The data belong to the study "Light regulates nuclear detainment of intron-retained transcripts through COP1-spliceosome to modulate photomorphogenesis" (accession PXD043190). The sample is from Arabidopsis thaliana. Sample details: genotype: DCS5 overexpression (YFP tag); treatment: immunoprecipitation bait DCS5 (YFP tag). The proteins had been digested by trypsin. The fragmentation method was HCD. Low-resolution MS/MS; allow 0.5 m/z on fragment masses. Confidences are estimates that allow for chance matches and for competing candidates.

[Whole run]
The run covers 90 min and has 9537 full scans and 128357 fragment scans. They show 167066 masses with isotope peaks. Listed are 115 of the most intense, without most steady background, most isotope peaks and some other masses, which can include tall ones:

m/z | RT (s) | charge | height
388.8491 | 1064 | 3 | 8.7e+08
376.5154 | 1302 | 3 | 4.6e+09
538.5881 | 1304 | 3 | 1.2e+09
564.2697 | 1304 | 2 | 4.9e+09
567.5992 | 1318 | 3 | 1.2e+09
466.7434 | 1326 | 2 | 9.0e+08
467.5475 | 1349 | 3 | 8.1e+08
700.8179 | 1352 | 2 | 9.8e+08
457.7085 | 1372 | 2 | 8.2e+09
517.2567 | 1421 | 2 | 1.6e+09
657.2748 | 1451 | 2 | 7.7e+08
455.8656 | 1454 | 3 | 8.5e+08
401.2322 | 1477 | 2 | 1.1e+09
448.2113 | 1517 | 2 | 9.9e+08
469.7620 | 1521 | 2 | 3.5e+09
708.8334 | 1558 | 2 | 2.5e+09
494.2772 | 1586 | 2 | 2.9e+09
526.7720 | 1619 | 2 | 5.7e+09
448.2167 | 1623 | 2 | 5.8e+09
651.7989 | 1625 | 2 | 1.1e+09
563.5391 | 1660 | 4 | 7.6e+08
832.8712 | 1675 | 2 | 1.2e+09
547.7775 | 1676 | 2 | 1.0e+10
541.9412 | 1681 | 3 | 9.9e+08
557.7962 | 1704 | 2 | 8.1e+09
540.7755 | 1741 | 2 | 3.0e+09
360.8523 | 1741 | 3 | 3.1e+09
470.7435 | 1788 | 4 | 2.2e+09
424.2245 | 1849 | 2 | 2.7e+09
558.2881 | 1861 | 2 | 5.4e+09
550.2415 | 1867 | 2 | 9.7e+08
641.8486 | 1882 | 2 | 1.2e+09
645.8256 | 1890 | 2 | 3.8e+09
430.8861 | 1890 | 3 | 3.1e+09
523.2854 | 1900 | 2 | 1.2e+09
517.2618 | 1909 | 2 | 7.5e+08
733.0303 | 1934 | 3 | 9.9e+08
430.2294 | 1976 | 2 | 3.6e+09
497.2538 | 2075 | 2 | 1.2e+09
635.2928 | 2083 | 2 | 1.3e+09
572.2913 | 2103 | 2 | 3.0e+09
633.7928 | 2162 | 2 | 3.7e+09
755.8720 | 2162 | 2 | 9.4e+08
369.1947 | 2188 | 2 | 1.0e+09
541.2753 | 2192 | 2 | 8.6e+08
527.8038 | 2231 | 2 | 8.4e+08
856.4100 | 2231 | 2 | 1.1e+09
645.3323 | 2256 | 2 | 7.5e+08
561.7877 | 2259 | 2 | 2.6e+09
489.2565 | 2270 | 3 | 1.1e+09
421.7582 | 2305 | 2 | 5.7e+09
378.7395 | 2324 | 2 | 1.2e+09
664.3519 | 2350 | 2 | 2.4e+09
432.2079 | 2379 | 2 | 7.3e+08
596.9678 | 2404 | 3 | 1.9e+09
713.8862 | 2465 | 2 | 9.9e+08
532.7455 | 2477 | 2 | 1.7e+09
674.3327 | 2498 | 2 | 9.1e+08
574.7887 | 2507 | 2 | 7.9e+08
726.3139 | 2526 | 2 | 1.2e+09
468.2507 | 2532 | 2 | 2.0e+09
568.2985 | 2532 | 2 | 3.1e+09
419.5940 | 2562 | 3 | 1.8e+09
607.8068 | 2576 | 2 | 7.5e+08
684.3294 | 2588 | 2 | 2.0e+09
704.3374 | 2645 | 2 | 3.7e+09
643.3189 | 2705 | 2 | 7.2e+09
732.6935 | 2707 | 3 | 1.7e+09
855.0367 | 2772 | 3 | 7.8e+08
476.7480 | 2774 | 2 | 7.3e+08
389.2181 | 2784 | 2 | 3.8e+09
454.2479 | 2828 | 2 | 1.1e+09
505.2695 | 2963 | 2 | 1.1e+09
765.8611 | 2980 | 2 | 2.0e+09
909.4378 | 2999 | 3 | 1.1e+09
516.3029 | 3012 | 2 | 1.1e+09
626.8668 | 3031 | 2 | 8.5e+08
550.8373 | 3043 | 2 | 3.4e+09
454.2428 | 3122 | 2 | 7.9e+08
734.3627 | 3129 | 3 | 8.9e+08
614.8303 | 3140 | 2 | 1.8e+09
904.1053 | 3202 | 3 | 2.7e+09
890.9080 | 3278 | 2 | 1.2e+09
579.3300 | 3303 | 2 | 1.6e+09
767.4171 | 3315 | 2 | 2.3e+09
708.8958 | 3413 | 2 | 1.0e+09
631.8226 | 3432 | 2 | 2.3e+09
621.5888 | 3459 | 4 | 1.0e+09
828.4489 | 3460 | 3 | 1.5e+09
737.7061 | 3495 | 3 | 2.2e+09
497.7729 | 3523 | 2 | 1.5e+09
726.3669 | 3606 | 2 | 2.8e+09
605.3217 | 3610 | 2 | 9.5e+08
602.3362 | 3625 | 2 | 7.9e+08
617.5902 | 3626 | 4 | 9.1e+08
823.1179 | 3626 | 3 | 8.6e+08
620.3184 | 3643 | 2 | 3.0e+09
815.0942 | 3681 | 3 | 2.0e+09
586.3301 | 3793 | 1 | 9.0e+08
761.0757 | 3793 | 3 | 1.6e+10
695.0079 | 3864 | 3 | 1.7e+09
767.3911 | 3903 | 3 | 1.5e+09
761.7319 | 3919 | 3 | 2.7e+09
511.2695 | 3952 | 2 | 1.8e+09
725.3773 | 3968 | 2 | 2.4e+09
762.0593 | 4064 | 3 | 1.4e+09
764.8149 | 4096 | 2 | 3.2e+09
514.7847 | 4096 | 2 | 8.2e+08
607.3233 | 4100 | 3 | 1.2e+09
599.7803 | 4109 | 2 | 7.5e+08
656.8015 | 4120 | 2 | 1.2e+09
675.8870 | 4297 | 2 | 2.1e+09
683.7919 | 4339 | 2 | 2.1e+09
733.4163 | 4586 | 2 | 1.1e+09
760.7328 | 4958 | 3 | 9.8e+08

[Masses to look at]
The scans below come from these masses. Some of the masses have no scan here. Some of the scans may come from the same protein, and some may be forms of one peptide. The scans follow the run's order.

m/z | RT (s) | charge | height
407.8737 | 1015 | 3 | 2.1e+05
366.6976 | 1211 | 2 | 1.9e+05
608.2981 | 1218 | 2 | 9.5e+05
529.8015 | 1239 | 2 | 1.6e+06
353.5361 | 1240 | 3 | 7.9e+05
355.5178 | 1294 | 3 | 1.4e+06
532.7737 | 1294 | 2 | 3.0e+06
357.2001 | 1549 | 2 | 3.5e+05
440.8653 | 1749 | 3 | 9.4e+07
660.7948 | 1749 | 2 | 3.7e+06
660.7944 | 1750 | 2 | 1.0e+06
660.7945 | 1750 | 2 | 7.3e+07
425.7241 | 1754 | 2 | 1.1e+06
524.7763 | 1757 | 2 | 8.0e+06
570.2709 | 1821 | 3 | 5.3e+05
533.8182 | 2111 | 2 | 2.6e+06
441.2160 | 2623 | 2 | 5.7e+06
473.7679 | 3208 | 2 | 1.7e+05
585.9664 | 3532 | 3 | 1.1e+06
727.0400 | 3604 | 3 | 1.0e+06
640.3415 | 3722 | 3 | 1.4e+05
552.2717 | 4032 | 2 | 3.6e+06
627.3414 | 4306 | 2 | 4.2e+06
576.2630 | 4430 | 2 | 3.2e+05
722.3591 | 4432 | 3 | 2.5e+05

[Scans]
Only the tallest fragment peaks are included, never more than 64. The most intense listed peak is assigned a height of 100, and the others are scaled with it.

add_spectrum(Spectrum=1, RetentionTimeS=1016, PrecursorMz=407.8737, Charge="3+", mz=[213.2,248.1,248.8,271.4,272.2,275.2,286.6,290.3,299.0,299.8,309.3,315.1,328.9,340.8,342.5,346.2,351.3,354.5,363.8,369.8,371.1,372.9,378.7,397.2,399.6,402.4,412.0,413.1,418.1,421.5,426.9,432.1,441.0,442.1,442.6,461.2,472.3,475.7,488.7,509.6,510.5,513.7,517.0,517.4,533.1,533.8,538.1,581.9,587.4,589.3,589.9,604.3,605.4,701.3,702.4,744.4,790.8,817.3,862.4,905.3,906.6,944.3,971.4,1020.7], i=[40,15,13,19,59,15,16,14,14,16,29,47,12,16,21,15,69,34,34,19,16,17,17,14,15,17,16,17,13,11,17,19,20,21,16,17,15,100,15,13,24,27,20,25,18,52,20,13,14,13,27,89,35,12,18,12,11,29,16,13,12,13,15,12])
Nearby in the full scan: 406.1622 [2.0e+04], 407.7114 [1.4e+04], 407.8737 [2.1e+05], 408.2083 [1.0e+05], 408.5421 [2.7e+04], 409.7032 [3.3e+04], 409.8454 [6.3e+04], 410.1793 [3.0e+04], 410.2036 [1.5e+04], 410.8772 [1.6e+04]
Ion assignments: no ion series assigned
Suggested sequence: unknown

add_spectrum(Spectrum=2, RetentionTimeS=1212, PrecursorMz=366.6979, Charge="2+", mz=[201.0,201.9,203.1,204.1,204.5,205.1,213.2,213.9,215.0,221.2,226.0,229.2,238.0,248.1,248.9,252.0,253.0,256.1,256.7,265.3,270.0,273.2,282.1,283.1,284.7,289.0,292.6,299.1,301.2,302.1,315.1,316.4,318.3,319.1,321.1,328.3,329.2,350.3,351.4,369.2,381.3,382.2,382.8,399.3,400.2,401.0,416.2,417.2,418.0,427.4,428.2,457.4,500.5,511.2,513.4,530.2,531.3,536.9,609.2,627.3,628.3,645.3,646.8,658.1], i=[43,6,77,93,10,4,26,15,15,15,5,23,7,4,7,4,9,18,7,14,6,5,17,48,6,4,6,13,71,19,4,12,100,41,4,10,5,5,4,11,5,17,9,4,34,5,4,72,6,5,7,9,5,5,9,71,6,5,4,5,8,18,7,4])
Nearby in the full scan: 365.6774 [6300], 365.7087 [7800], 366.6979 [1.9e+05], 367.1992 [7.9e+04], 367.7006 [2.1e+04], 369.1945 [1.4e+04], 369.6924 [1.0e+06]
Ion assignments: 203.1 (b2) | 204.1 (y2) | 301.2 (y3-NH3) | 318.3 (y3) | 417.2 (y4) | 511.2 (b5-H2O) | 530.2 (y5) | 531.3 (y5 iso1) | 628.3 (y6-NH3) | 645.3 (y6)
Suggested sequence: SDLVNGK (99%)

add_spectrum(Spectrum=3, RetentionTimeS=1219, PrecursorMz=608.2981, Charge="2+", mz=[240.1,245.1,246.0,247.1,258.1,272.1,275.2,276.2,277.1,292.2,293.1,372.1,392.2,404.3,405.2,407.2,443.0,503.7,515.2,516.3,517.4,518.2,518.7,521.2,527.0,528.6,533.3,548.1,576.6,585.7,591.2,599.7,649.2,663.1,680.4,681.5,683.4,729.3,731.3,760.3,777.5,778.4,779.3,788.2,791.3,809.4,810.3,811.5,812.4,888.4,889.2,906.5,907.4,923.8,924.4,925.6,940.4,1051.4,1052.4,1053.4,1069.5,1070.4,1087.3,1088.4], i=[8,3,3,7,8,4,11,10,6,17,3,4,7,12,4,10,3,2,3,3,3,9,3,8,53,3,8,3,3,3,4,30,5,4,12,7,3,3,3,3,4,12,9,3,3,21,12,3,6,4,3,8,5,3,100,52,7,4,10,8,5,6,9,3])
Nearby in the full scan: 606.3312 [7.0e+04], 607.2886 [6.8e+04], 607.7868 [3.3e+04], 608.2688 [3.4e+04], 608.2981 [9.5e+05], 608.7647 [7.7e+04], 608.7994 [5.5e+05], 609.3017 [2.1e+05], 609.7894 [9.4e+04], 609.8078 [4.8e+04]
Ion assignments: 275.2 (b2-NH3) | 276.2 (y2) | 292.2 (b2) | 404.3 (y3) | 407.2 (b3) | 515.2 (y4-H2O) | 518.2 (b4-H2O) | 527.0 (y8²⁺) | 533.3 (y4) | 680.4 (y5) | 681.5 (y5 iso1) | 683.4 (b5) | 809.4 (y6) | 810.3 (y6 iso1) | 812.4 (b6) | 906.5 (y7-H2O) | 924.4 (y7) | 925.6 (y7 iso1) | 940.4 (b7) | 1051.4 (b8-H2O) | 1052.4 (b8-NH3 or y8) | 1069.5 (b8)
Suggested sequence: YKDEFEKEK (99%)

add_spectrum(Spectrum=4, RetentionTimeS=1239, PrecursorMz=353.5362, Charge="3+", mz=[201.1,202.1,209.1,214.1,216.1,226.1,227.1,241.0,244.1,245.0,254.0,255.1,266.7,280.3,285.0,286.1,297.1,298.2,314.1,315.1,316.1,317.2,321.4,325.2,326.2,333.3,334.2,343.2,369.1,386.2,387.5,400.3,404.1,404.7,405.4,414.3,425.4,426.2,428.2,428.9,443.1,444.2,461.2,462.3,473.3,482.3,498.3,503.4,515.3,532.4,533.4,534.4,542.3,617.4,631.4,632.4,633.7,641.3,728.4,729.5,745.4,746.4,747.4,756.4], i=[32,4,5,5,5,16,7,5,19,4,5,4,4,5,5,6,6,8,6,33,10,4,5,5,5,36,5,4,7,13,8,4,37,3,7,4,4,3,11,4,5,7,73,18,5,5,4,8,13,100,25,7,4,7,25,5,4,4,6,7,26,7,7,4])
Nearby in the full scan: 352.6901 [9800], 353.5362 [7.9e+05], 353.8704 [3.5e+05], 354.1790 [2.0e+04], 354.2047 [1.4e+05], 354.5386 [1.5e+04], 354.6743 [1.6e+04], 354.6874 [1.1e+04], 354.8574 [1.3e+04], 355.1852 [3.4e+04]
Ion assignments: 266.7 (y5²⁺) | 314.1 (b3) | 386.2 (y3-H2O) | 404.1 (y3) | 428.2 (b4) | 461.2 (y4) | 462.3 (y4 iso1) | 515.3 (y5-NH3) | 532.4 (y5) | 533.4 (y5 iso1) | 631.4 (y6) | 632.4 (y6 iso1) | 745.4 (y7) | 746.4 (y7 iso1) | 756.4 (b8)
Suggested sequence: LAENVAGTRK (99%)

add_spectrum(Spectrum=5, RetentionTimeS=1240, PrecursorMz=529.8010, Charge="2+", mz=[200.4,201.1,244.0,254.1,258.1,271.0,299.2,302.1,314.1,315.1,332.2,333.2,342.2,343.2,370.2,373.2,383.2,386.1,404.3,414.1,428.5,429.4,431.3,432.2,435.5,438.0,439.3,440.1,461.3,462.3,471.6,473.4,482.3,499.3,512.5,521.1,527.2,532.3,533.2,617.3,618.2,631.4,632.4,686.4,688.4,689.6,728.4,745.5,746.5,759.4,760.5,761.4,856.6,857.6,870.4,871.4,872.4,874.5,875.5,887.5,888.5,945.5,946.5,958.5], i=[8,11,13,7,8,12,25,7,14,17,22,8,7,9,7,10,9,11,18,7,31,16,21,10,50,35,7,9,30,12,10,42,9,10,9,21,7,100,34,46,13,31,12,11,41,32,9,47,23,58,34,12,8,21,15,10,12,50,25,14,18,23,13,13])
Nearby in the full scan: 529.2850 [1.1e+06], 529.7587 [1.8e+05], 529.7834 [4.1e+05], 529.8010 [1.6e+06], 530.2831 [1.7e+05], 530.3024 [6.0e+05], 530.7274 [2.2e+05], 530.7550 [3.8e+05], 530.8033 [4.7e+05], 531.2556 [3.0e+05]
Same neutral mass as scan 4, at another charge and at about the same time. The peaks in common include that scan's b3, y3, y4, y5, y6 and y7.
Ion assignments: 314.1 (b3) | 404.3 (y3) | 438.0 (y8²⁺) | 461.3 (y4) | 462.3 (y4 iso1) | 473.4 (y9²⁺) | 499.3 (a5) | 521.1 (precursor-H2O²⁺) | 527.2 (b5) | 532.3 (y5) | 533.2 (y5 iso1) | 631.4 (y6) | 632.4 (y6 iso1) | 728.4 (y7-NH3 or a8) | 745.5 (y7) | 746.5 (y7 iso1) | 874.5 (y8) | 875.5 (y8 iso1) | 945.5 (y9) | 946.5 (y9 iso1)
Suggested sequence: LAENVAGTRK (99%)

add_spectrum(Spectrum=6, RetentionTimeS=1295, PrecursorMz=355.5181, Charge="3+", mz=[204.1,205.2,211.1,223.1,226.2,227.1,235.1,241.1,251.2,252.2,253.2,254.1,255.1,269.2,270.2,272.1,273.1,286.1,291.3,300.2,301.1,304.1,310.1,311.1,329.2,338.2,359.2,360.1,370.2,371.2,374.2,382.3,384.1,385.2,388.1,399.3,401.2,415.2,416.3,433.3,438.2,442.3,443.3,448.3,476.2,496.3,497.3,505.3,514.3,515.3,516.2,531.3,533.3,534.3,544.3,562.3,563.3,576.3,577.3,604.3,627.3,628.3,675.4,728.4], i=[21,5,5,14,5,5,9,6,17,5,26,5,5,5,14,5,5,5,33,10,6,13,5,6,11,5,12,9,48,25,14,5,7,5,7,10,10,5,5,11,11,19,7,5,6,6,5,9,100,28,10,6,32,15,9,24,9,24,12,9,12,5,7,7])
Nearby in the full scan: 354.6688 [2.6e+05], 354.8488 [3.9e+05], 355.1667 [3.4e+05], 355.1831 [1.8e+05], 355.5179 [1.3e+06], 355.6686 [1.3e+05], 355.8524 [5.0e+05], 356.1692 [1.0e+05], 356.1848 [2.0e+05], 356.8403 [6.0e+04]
Ion assignments: 204.1 (y2) | 253.2 (b2-NH3) | 270.2 (b2) | 291.3 (y3) | 399.3 (b3) | 438.2 (y4) | 476.2 (y8²⁺) | 496.3 (b4-H2O) | 514.3 (b4) | 515.3 (b4 iso1) | 627.3 (b5) | 628.3 (b5 iso1)
Suggested sequence: LREDIM[Oxidation]SGK (99%)

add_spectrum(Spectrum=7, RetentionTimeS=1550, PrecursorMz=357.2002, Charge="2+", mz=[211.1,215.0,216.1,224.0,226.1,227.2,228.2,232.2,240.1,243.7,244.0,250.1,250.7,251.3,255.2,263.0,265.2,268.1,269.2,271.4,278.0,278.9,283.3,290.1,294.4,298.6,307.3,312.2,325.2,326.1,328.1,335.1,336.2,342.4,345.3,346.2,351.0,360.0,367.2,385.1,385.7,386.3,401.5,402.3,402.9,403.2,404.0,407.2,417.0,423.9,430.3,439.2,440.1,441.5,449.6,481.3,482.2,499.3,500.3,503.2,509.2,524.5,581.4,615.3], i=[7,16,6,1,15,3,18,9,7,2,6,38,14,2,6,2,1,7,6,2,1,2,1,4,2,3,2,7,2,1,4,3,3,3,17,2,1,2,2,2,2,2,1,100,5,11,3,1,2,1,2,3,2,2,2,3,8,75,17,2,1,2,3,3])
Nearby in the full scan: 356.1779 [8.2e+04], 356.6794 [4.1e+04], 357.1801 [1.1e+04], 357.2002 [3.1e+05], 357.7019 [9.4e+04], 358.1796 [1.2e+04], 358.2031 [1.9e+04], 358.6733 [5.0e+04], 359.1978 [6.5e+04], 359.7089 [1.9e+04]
Ion assignments: 215.0 (b2) | 232.2 (y2) | 250.1 (y5²⁺) | 312.2 (b3) | 345.3 (y3) | 402.3 (y4) | 482.2 (b5) | 499.3 (y5) | 500.3 (y5 iso1)
Suggested sequence: VDPGIGR (99%)

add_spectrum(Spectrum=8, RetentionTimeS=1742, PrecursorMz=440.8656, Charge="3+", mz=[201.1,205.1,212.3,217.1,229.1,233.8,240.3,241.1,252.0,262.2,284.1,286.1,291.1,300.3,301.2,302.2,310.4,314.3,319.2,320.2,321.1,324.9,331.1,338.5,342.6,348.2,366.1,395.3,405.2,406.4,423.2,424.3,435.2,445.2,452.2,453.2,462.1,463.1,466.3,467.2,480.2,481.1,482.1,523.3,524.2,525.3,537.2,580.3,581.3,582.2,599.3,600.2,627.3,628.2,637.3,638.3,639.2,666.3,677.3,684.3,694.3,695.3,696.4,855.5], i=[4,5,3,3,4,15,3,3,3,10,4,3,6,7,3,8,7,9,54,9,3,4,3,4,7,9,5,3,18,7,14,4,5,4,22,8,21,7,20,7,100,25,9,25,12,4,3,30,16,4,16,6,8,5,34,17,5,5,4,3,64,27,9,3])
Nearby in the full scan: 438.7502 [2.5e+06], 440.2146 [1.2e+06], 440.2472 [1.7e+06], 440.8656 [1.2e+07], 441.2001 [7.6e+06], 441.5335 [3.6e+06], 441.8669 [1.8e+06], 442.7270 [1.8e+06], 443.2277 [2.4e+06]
Ion assignments: 233.8 (y4²⁺) | 262.2 (y2) | 302.2 (y3-NH3) | 314.3 (b8²⁺) | 319.2 (y3) | 342.6 (b9²⁺) | 366.1 (b5) | 405.2 (b6-H2O) | 406.4 (b6-H2O iso1) | 423.2 (b6) | 424.3 (b6 iso1) | 452.2 (a7) | 462.1 (b7-H2O) | 463.1 (b7-H2O iso1) | 466.3 (y4) | 467.2 (y4 iso1) | 480.2 (b7) | 481.1 (b7 iso1) | 523.3 (y5) | 524.2 (y5 iso1) | 580.3 (y6) | 627.3 (b8) | 637.3 (y7) | 638.3 (y7 iso1) | 684.3 (b9) | 694.3 (y8) | 695.3 (y8 iso1) | 855.5 (b12)
Suggested sequence: HGGGGGGFGGGGFGSR (99%)

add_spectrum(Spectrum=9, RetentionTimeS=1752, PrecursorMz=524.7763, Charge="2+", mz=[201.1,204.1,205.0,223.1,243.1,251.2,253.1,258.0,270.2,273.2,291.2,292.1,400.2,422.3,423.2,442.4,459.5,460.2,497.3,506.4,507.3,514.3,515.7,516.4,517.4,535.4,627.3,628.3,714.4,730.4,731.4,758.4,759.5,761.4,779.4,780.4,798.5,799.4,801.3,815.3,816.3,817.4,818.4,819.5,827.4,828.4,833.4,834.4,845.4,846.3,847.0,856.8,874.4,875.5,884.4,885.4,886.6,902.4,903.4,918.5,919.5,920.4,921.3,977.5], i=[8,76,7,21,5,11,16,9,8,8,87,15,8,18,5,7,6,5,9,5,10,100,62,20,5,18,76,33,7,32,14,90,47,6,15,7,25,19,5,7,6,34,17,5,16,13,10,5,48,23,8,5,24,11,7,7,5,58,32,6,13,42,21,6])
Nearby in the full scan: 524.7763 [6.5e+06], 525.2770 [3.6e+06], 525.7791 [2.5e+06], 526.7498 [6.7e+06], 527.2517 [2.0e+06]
Compared with scan 6, this peptide measures about 15.99 Da lighter. Shared peaks include that scan's b2, b4, b5, y2 and y3. Moved by the same mass: that scan's y4 to 422.3.
Ion assignments: 204.1 (y2) | 253.1 (b2-NH3) | 270.2 (b2) | 273.2 (y3-H2O) | 291.2 (y3) | 422.3 (y4) | 423.2 (y4 iso1) | 497.3 (b4-NH3) | 514.3 (b4) | 515.7 (precursor-H2O²⁺) | 535.4 (y5) | 627.3 (b5) | 628.3 (b5 iso1) | 758.4 (b6) | 759.5 (b6 iso1) | 761.4 (y7-H2O) | 779.4 (y7) | 780.4 (y7 iso1) | 827.4 (b7-H2O) | 845.4 (b7) | 846.3 (b7 iso1) | 874.4 (a8) | 884.4 (b8-H2O) | 885.4 (b8-NH3) | 902.4 (b8) | 903.4 (b8 iso1) | 918.5 (y8-NH3)
Suggested sequence: LREDIMSGK (99%)

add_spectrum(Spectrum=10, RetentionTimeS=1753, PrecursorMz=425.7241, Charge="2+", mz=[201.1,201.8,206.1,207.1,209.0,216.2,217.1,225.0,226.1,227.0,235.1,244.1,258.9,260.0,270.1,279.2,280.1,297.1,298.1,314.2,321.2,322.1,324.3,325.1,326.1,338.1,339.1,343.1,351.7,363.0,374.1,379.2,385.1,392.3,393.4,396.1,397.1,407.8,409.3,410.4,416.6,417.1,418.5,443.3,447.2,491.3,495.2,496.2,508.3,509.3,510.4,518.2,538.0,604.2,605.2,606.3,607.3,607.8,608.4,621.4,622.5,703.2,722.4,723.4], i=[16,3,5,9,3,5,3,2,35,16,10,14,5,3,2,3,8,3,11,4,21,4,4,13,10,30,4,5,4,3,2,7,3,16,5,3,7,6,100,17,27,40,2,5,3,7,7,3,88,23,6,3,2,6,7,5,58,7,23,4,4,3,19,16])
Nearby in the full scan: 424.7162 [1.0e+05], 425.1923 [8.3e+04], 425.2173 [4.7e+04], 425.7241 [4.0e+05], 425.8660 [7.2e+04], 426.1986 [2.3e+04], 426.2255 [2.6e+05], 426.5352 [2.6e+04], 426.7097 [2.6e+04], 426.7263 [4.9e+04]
Ion assignments: 216.2 (a2) | 226.1 (b2-H2O) | 244.1 (b2) | 321.2 (y2-NH3) | 325.1 (b3-H2O) | 338.1 (y2) | 392.3 (y3-NH3) | 393.4 (y3-NH3 iso1) | 409.3 (y3) | 410.4 (y3 iso1) | 417.1 (precursor-H2O²⁺) | 491.3 (y4-NH3) | 495.2 (b5-H2O) | 508.3 (y4) | 509.3 (y4 iso1) | 607.3 (y5) | 722.4 (y6)
Suggested sequence: QDVVAYR (99%)

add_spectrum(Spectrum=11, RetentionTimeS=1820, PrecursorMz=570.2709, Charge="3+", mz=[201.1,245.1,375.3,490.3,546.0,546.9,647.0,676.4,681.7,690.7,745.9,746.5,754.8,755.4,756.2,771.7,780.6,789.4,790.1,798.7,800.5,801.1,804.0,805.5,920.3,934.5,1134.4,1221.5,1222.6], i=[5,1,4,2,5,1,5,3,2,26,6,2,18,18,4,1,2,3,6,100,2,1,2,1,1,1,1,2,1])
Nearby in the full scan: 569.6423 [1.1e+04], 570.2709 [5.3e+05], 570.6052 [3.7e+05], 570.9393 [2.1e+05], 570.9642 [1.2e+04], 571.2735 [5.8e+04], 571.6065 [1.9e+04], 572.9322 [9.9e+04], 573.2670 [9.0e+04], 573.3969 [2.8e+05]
Ion assignments: 201.1 (b2) | 375.3 (y3) | 490.3 (y4) | 546.0 (y9²⁺) | 647.0 (y11²⁺) | 676.4 (y6) | 690.7 (y12²⁺) | 745.9 (y13-H2O²⁺) | 754.8 (y13²⁺) | 789.4 (y14-H2O²⁺) | 798.7 (y14²⁺) | 805.5 (y7) | 934.5 (y8)
Suggested sequence: ISESSDREESVDISR (99%)

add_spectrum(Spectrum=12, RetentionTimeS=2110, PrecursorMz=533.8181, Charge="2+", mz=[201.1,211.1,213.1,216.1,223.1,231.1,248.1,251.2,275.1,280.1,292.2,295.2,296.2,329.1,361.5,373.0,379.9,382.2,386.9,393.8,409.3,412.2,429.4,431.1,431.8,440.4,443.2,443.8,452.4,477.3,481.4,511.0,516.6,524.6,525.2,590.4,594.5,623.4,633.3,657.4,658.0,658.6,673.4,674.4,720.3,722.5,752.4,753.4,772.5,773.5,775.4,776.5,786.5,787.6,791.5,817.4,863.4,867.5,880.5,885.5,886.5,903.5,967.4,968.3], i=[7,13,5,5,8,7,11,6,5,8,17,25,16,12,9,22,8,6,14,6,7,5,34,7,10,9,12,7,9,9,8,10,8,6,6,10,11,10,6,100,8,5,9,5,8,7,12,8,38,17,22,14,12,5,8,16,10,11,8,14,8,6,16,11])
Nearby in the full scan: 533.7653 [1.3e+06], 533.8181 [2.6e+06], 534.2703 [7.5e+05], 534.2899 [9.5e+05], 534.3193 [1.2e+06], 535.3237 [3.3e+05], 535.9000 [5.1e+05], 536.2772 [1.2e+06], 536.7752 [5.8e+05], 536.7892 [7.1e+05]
Ion assignments: 275.1 (b2-NH3) | 292.2 (b2) | 295.2 (y2) | 452.4 (y8²⁺) | 477.3 (b4) | 590.4 (y5) | 673.4 (b6) | 674.4 (b6 iso1) | 772.5 (b7) | 773.5 (b7 iso1) | 775.4 (y7) | 776.5 (y7 iso1) | 867.5 (b8-H2O) | 885.5 (b8) | 886.5 (b8 iso1) | 903.5 (y8)
Suggested sequence: YKGKPVVLY (99%)

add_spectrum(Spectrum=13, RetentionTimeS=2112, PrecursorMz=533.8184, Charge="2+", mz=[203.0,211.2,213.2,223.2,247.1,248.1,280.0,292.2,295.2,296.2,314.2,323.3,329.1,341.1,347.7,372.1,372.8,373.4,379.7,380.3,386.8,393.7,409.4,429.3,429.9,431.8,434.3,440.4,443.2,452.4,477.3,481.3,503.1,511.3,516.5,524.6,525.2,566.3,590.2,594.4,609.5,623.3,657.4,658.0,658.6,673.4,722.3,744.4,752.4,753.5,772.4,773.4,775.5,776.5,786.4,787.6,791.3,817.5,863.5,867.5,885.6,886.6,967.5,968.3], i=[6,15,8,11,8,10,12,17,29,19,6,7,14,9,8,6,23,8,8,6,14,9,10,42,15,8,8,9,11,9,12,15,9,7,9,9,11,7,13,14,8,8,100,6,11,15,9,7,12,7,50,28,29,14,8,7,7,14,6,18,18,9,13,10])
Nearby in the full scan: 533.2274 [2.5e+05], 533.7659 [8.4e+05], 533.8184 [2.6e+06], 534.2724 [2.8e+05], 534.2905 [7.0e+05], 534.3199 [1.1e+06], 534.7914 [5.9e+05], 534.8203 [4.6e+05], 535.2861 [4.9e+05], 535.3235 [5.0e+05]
The same precursor as scan 12 and at about the same time. Shared peaks include that scan's b4, b6, b7, b8, y2, y5, y7 and y8²⁺.
Ion assignments: 292.2 (b2) | 295.2 (y2) | 452.4 (y8²⁺) | 477.3 (b4) | 590.2 (y5) | 673.4 (b6) | 744.4 (a7) | 772.4 (b7) | 773.4 (b7 iso1) | 775.5 (y7) | 776.5 (y7 iso1) | 867.5 (b8-H2O) | 885.6 (b8)
Suggested sequence: YKGKPVVLY (99%)

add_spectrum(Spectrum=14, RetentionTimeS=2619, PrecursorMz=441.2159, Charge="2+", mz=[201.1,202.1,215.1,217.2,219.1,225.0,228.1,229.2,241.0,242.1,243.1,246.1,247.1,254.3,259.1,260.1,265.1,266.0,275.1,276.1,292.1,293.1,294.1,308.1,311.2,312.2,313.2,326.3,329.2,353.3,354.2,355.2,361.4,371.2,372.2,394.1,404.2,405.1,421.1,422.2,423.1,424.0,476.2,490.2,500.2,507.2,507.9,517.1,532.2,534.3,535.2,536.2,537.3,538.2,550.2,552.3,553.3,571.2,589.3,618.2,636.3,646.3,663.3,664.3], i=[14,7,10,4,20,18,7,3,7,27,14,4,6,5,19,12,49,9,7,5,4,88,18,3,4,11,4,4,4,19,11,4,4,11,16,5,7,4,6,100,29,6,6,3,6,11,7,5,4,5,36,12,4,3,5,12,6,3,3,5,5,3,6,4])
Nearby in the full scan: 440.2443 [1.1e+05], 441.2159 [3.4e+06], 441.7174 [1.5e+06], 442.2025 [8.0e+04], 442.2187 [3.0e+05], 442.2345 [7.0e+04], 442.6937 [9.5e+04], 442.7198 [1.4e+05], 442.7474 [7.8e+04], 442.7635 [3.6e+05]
Ion assignments: 201.1 (y2-H2O) | 219.1 (y2) | 265.1 (a2) | 275.1 (b2-H2O) | 293.1 (b2) | 329.2 (y3-H2O) | 394.1 (a3) | 404.2 (b3-H2O) | 422.2 (b3) | 423.1 (b3 iso1) | 535.2 (b4) | 536.2 (b4 iso1) | 589.3 (y5) | 646.3 (b5-NH3) | 663.3 (b5)
Suggested sequence: YEELQVT (80%)

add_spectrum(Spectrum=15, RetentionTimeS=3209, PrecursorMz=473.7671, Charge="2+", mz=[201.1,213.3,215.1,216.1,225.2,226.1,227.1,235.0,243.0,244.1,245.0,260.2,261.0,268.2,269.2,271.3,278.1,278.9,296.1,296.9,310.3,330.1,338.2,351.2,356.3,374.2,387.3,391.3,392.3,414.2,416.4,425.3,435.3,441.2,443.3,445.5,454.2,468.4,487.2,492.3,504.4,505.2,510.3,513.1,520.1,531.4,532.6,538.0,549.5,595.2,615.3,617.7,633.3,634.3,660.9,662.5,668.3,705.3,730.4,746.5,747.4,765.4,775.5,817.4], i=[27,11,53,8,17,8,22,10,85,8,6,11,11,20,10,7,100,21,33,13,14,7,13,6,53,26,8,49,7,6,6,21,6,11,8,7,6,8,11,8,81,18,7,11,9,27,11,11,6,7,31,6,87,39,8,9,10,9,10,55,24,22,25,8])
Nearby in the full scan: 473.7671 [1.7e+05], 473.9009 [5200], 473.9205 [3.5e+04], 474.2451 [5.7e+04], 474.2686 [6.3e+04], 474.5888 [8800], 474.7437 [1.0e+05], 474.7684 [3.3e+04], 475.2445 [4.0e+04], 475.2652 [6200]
Ion assignments: 201.1 (b2) | 260.2 (y2-H2O) | 278.1 (y2) | 296.1 (b3-H2O) | 391.3 (y3) | 392.3 (y3 iso1) | 425.3 (b4-H2O) | 443.3 (b4) | 504.4 (y4) | 505.2 (y4 iso1) | 633.3 (y5) | 634.3 (y5 iso1) | 746.5 (y6) | 747.4 (y6 iso1) | 817.4 (y7)
Suggested sequence: EALEIIMK (99%)

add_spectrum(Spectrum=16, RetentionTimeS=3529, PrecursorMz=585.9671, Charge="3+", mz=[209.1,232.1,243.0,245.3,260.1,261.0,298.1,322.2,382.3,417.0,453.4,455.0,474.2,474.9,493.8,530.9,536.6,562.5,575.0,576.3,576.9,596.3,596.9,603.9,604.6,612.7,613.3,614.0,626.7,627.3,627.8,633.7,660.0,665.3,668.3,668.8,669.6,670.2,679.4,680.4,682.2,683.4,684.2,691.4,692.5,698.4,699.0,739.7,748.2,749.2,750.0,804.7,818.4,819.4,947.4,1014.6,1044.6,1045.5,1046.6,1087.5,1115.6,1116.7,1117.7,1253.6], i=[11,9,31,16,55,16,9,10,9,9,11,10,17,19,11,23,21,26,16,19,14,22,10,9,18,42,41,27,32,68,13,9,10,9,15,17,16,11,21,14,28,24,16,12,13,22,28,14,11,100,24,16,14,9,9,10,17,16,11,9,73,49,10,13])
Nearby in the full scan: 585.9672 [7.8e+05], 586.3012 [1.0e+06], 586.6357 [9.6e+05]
Ion assignments: 232.1 (a2) | 243.0 (b2-NH3) | 245.3 (y2) | 260.1 (b2) | 382.3 (y3) | 453.4 (y4) | 474.9 (y8²⁺) | 596.3 (y11²⁺) | 665.3 (a7) | 670.2 (y12²⁺) | 679.4 (y6) | 698.4 (y13²⁺) | 749.2 (y14²⁺)
Suggested sequence: MQTGFGADRIPEAHIL (99%)

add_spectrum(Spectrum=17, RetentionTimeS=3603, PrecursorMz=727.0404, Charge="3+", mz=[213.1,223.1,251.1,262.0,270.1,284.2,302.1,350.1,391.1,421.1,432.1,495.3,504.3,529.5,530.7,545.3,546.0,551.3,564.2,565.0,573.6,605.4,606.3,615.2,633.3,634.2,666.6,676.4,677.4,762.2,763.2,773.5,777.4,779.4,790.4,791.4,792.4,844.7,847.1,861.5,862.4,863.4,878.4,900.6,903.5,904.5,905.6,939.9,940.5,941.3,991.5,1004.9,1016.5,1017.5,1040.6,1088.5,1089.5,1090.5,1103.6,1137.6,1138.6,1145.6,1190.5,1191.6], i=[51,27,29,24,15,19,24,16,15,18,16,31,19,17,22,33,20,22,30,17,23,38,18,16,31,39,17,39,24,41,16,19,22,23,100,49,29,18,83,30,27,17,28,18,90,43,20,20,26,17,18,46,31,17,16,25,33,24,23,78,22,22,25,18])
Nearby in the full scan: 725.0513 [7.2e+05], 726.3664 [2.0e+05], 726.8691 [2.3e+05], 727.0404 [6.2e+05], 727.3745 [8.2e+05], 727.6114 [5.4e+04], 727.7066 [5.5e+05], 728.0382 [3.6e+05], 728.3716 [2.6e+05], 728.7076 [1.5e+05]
Ion assignments: 213.1 (b2) | 262.0 (y2) | 284.2 (b3) | 391.1 (y3) | 495.3 (b9²⁺) | 504.3 (y4) | 605.4 (y5) | 606.3 (y5 iso1) | 633.3 (b6) | 676.4 (y6) | 790.4 (y7) | 791.4 (y7 iso1) | 861.5 (b8) | 903.5 (y8) | 904.5 (y8 iso1) | 1016.5 (y9) | 1017.5 (y9 iso1) | 1040.6 (y19²⁺) | 1103.6 (y10) | 1190.5 (y11) | 1191.6 (y11 iso1)
Suggested sequence: VLAPHDPMQSSLLNATLEDK (99%)

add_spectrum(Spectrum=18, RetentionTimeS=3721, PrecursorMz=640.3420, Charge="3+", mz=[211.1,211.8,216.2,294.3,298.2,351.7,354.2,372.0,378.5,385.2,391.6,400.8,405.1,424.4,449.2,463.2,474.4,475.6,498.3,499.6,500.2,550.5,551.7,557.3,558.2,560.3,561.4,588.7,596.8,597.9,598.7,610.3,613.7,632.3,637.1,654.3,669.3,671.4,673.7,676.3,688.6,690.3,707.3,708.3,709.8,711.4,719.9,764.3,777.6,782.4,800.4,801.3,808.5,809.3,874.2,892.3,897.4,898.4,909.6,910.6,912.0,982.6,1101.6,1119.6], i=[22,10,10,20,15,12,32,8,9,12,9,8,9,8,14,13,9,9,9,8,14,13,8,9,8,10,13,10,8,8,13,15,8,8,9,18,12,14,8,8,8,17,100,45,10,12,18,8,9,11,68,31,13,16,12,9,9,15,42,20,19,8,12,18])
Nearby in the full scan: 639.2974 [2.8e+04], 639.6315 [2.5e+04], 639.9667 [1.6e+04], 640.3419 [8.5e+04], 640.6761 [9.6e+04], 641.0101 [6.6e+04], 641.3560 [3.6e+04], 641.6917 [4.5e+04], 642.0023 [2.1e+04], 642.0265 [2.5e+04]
Ion assignments: 211.1 (b2) | 216.2 (y2-H2O) | 298.2 (b3) | 354.2 (y6²⁺) | 449.2 (b9²⁺) | 463.2 (y4) | 498.3 (b5) | 560.3 (y10²⁺) | 610.3 (y5) | 654.3 (b7-H2O) | 690.3 (y6-NH3) | 707.3 (y6) | 708.3 (y6 iso1) | 711.4 (y13²⁺) | 719.9 (b14-H2O²⁺) | 782.4 (b8-H2O) | 800.4 (b8) | 801.3 (b8 iso1) | 808.5 (y7) | 897.4 (b9) | 909.6 (y8) | 910.6 (y8 iso1) | 1119.6 (y10)
Suggested sequence: IPSLSSSQPLTTPFTQSK (99%)

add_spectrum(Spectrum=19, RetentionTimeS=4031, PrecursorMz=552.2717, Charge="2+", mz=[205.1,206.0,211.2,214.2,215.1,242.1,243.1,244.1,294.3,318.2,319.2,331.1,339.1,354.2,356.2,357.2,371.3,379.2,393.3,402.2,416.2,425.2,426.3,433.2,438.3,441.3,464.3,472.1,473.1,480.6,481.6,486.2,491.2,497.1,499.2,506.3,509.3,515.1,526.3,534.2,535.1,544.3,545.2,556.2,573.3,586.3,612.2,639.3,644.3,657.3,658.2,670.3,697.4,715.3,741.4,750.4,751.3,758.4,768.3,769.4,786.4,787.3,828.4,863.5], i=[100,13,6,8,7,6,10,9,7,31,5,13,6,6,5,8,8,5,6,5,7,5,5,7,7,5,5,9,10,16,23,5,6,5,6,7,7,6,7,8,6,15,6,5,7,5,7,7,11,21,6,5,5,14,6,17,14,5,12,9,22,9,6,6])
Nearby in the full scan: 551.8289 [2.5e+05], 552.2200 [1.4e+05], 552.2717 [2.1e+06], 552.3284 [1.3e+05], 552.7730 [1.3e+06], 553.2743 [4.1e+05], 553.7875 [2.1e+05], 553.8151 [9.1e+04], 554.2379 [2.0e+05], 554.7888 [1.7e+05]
Ion assignments: 205.1 (y1) | 214.2 (b3) | 318.2 (y2) | 416.2 (b5) | 526.3 (b6-H2O) | 544.3 (b6) | 545.2 (b6 iso1) | 639.3 (b7-H2O) | 657.3 (b7) | 658.2 (b7 iso1) | 670.3 (y5-H2O) | 758.4 (a8) | 768.3 (b8-H2O) | 786.4 (b8) | 787.3 (b8 iso1)
Suggested sequence: AAASDQLEIW (99%)

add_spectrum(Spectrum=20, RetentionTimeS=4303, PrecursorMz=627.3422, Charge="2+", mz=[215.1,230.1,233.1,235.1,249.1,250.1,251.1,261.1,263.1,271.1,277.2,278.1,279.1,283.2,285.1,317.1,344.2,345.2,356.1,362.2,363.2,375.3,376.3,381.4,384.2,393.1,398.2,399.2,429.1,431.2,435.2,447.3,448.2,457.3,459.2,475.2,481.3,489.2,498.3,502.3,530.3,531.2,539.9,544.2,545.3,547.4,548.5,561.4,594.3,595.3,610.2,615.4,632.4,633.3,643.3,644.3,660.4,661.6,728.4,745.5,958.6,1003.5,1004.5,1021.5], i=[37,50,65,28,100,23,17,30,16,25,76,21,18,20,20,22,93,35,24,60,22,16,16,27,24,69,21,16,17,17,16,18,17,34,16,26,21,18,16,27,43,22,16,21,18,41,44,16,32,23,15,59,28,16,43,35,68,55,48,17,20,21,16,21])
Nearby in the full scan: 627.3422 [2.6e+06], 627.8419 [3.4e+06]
Ion assignments: 233.1 (y2) | 249.1 (a2) | 277.2 (b2) | 376.3 (b3) | 530.3 (b5-NH3) | 547.4 (b5) | 594.3 (y5) | 632.4 (a6) | 643.3 (b6-NH3) | 660.4 (b6) | 1003.5 (b9-H2O) | 1021.5 (b9)
Suggested sequence: LYVGNLPYTIT (99%)

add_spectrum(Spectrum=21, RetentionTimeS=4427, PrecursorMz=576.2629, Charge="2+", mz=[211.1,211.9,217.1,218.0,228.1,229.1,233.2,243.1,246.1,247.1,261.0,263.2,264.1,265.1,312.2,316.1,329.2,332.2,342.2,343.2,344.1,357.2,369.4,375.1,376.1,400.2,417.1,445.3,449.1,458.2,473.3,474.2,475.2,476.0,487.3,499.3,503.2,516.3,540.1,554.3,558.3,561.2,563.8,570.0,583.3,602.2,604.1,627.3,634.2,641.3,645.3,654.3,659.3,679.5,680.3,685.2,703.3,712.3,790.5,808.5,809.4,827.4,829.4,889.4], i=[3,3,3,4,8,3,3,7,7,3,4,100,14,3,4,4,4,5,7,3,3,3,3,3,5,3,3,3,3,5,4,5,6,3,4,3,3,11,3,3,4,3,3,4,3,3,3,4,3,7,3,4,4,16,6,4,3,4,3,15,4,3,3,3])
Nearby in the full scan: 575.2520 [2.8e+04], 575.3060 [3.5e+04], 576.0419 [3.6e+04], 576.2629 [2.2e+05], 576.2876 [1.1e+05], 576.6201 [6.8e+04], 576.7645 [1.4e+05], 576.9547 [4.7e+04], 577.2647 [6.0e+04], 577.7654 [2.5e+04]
Ion assignments: 211.1 (b2-NH3) | 228.1 (b2) | 263.2 (y2) | 342.2 (b3) | 449.1 (y3) | 473.3 (b4) | 602.2 (b5) | 679.5 (y5) | 680.3 (y5 iso1) | 703.3 (b6) | 889.4 (b7)
Suggested sequence: VQNMETWPF (99%)

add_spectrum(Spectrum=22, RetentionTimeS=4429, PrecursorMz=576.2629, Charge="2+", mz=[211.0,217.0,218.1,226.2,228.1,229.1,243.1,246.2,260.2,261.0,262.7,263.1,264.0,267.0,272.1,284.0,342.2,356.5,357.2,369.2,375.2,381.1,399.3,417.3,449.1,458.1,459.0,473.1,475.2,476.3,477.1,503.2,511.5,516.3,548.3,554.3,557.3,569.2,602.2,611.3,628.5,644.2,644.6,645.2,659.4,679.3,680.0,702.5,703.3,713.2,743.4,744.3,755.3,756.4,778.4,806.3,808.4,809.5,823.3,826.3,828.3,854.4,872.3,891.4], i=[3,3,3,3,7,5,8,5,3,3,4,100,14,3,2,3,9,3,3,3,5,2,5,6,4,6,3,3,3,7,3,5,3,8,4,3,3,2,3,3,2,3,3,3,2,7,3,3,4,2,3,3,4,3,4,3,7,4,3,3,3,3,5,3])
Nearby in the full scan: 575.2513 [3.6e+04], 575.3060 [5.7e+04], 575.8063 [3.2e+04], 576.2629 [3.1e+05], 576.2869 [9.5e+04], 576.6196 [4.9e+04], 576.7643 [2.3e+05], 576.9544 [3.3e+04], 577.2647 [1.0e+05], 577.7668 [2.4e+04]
The same precursor as scan 21 and at about the same time. The peaks in common include scan 21's b2, b3, b4, b5, b6, y2 and y5.
Ion assignments: 211.0 (b2-NH3) | 228.1 (b2) | 263.1 (y2) | 342.2 (b3) | 473.1 (b4) | 602.2 (b5) | 679.3 (y5) | 703.3 (b6) | 872.3 (b7-NH3)
Suggested sequence: VQNMETWPF (98%)

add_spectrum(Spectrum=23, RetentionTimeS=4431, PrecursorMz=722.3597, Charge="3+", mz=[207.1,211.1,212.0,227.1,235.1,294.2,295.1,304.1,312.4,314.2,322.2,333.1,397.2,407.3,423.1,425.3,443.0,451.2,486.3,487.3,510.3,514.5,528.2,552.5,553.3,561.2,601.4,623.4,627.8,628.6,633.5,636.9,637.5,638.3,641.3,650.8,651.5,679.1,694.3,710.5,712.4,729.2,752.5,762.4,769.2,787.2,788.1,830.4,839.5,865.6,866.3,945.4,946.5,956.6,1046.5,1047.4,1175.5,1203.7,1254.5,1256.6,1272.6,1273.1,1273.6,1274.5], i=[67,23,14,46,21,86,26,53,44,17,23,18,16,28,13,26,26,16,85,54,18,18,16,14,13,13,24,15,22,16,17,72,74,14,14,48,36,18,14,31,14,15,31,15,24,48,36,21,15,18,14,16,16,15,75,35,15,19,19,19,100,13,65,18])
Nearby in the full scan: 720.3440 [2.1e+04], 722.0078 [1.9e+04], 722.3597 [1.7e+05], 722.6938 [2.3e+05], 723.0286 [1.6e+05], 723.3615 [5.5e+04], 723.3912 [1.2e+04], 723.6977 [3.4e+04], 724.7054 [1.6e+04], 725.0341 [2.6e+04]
Ion assignments: 207.1 (a2) | 235.1 (b2) | 294.2 (a3) | 304.1 (b3-H2O) | 322.2 (b3) | 451.2 (b4-H2O) | 486.3 (y4) | 601.4 (y5) | 636.9 (y11²⁺) | 712.4 (y6-NH3) | 729.2 (y6) | 762.4 (b7-H2O) | 830.4 (y7) | 945.4 (y8) | 1046.5 (y9) | 1047.4 (y9 iso1) | 1175.5 (y10) | 1272.6 (y11)
Suggested sequence: SFSFPLTIPETDTQDPIEK (99%)

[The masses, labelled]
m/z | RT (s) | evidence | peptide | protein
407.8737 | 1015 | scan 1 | unknown | -
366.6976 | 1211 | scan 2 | SDLVNGK | PAP4
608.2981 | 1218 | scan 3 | YKDEFEKEK | RPN5A
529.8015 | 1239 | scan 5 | LAENVAGTRK | RPN5A (or a close relative)
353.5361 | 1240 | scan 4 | LAENVAGTRK | RPN5A (or a close relative)
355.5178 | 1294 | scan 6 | LREDIM[Oxidation]SGK | CPFTSY
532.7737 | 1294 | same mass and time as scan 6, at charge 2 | LREDIM[Oxidation]SGK | CPFTSY
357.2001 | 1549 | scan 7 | VDPGIGR | Uncharacterized protein T21H19_130 (Q9LF07)
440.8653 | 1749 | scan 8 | HGGGGGGFGGGGFGSR | KRT2 of Homo sapiens (or a close relative), a contaminant
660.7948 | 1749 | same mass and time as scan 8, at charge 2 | HGGGGGGFGGGGFGSR | KRT2 of Homo sapiens (or a close relative), a contaminant
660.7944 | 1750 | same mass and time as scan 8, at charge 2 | HGGGGGGFGGGGFGSR | KRT2 of Homo sapiens (or a close relative), a contaminant
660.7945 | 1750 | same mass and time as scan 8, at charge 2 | HGGGGGGFGGGGFGSR | KRT2 of Homo sapiens (or a close relative), a contaminant
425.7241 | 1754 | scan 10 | QDVVAYR | At4g24930
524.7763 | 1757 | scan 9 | LREDIMSGK | CPFTSY
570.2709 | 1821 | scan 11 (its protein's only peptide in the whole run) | ISESSDREESVDISR | CYP76C1 (rests on one peptide)
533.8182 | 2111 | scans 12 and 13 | YKGKPVVLY | PRXQ
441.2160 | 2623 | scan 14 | YEELQVT (uncertain) | KRT2 of Homo sapiens (or a close relative), a contaminant, if the peptide is right
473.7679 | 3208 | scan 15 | EALEIIMK | Uncharacterized protein T21H19_130 (Q9LF07)
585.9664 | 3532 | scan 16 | MQTGFGADRIPEAHIL | TSN2
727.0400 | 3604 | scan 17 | VLAPHDPMQSSLLNATLEDK | RPN5A
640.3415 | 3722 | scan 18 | IPSLSSSQPLTTPFTQSK | At4g24930
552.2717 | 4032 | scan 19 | AAASDQLEIW | CPFTSY
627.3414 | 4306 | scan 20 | LYVGNLPYTIT | CP33
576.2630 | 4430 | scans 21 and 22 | VQNMETWPF | PAP4
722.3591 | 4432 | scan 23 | SFSFPLTIPETDTQDPIEK | At4g24930

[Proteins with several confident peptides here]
- Scans 2, 21 and 22: 2 peptides of Probable plastid-lipid-associated protein 4, chloroplastic (PAP4, Q9LU85). These scans cover residues 118-124 and 160-168 of its 242 residues.
- Scans 3, 4, 5 and 17: 3 peptides of 26S proteasome non-ATPase regulatory subunit 12 homolog A (RPN5A, Q9FIB6). These scans cover residues 23-32, 265-284 and 314-322 of its 442 residues. 1 of the peptides could also come from a close relative.
- Scans 6, 9 and 19: 2 peptides of Cell division protein FtsY homolog, chloroplastic (CPFTSY, O80842). These scans cover residues 121-129 and 205-214 of its 366 residues.
- Scans 7 and 15: 2 peptides of Uncharacterized protein T21H19_130 (T21H19_130, Q9LF07). These scans cover residues 423-429 and 1087-1094 of its 1189 residues.
- Scans 10, 18 and 23: 3 peptides of Thylakoid lumenal 17.9 kDa protein, chloroplastic (At4g24930, Q9SW33). These scans cover residues 64-81, 111-129 and 175-181 of its 225 residues.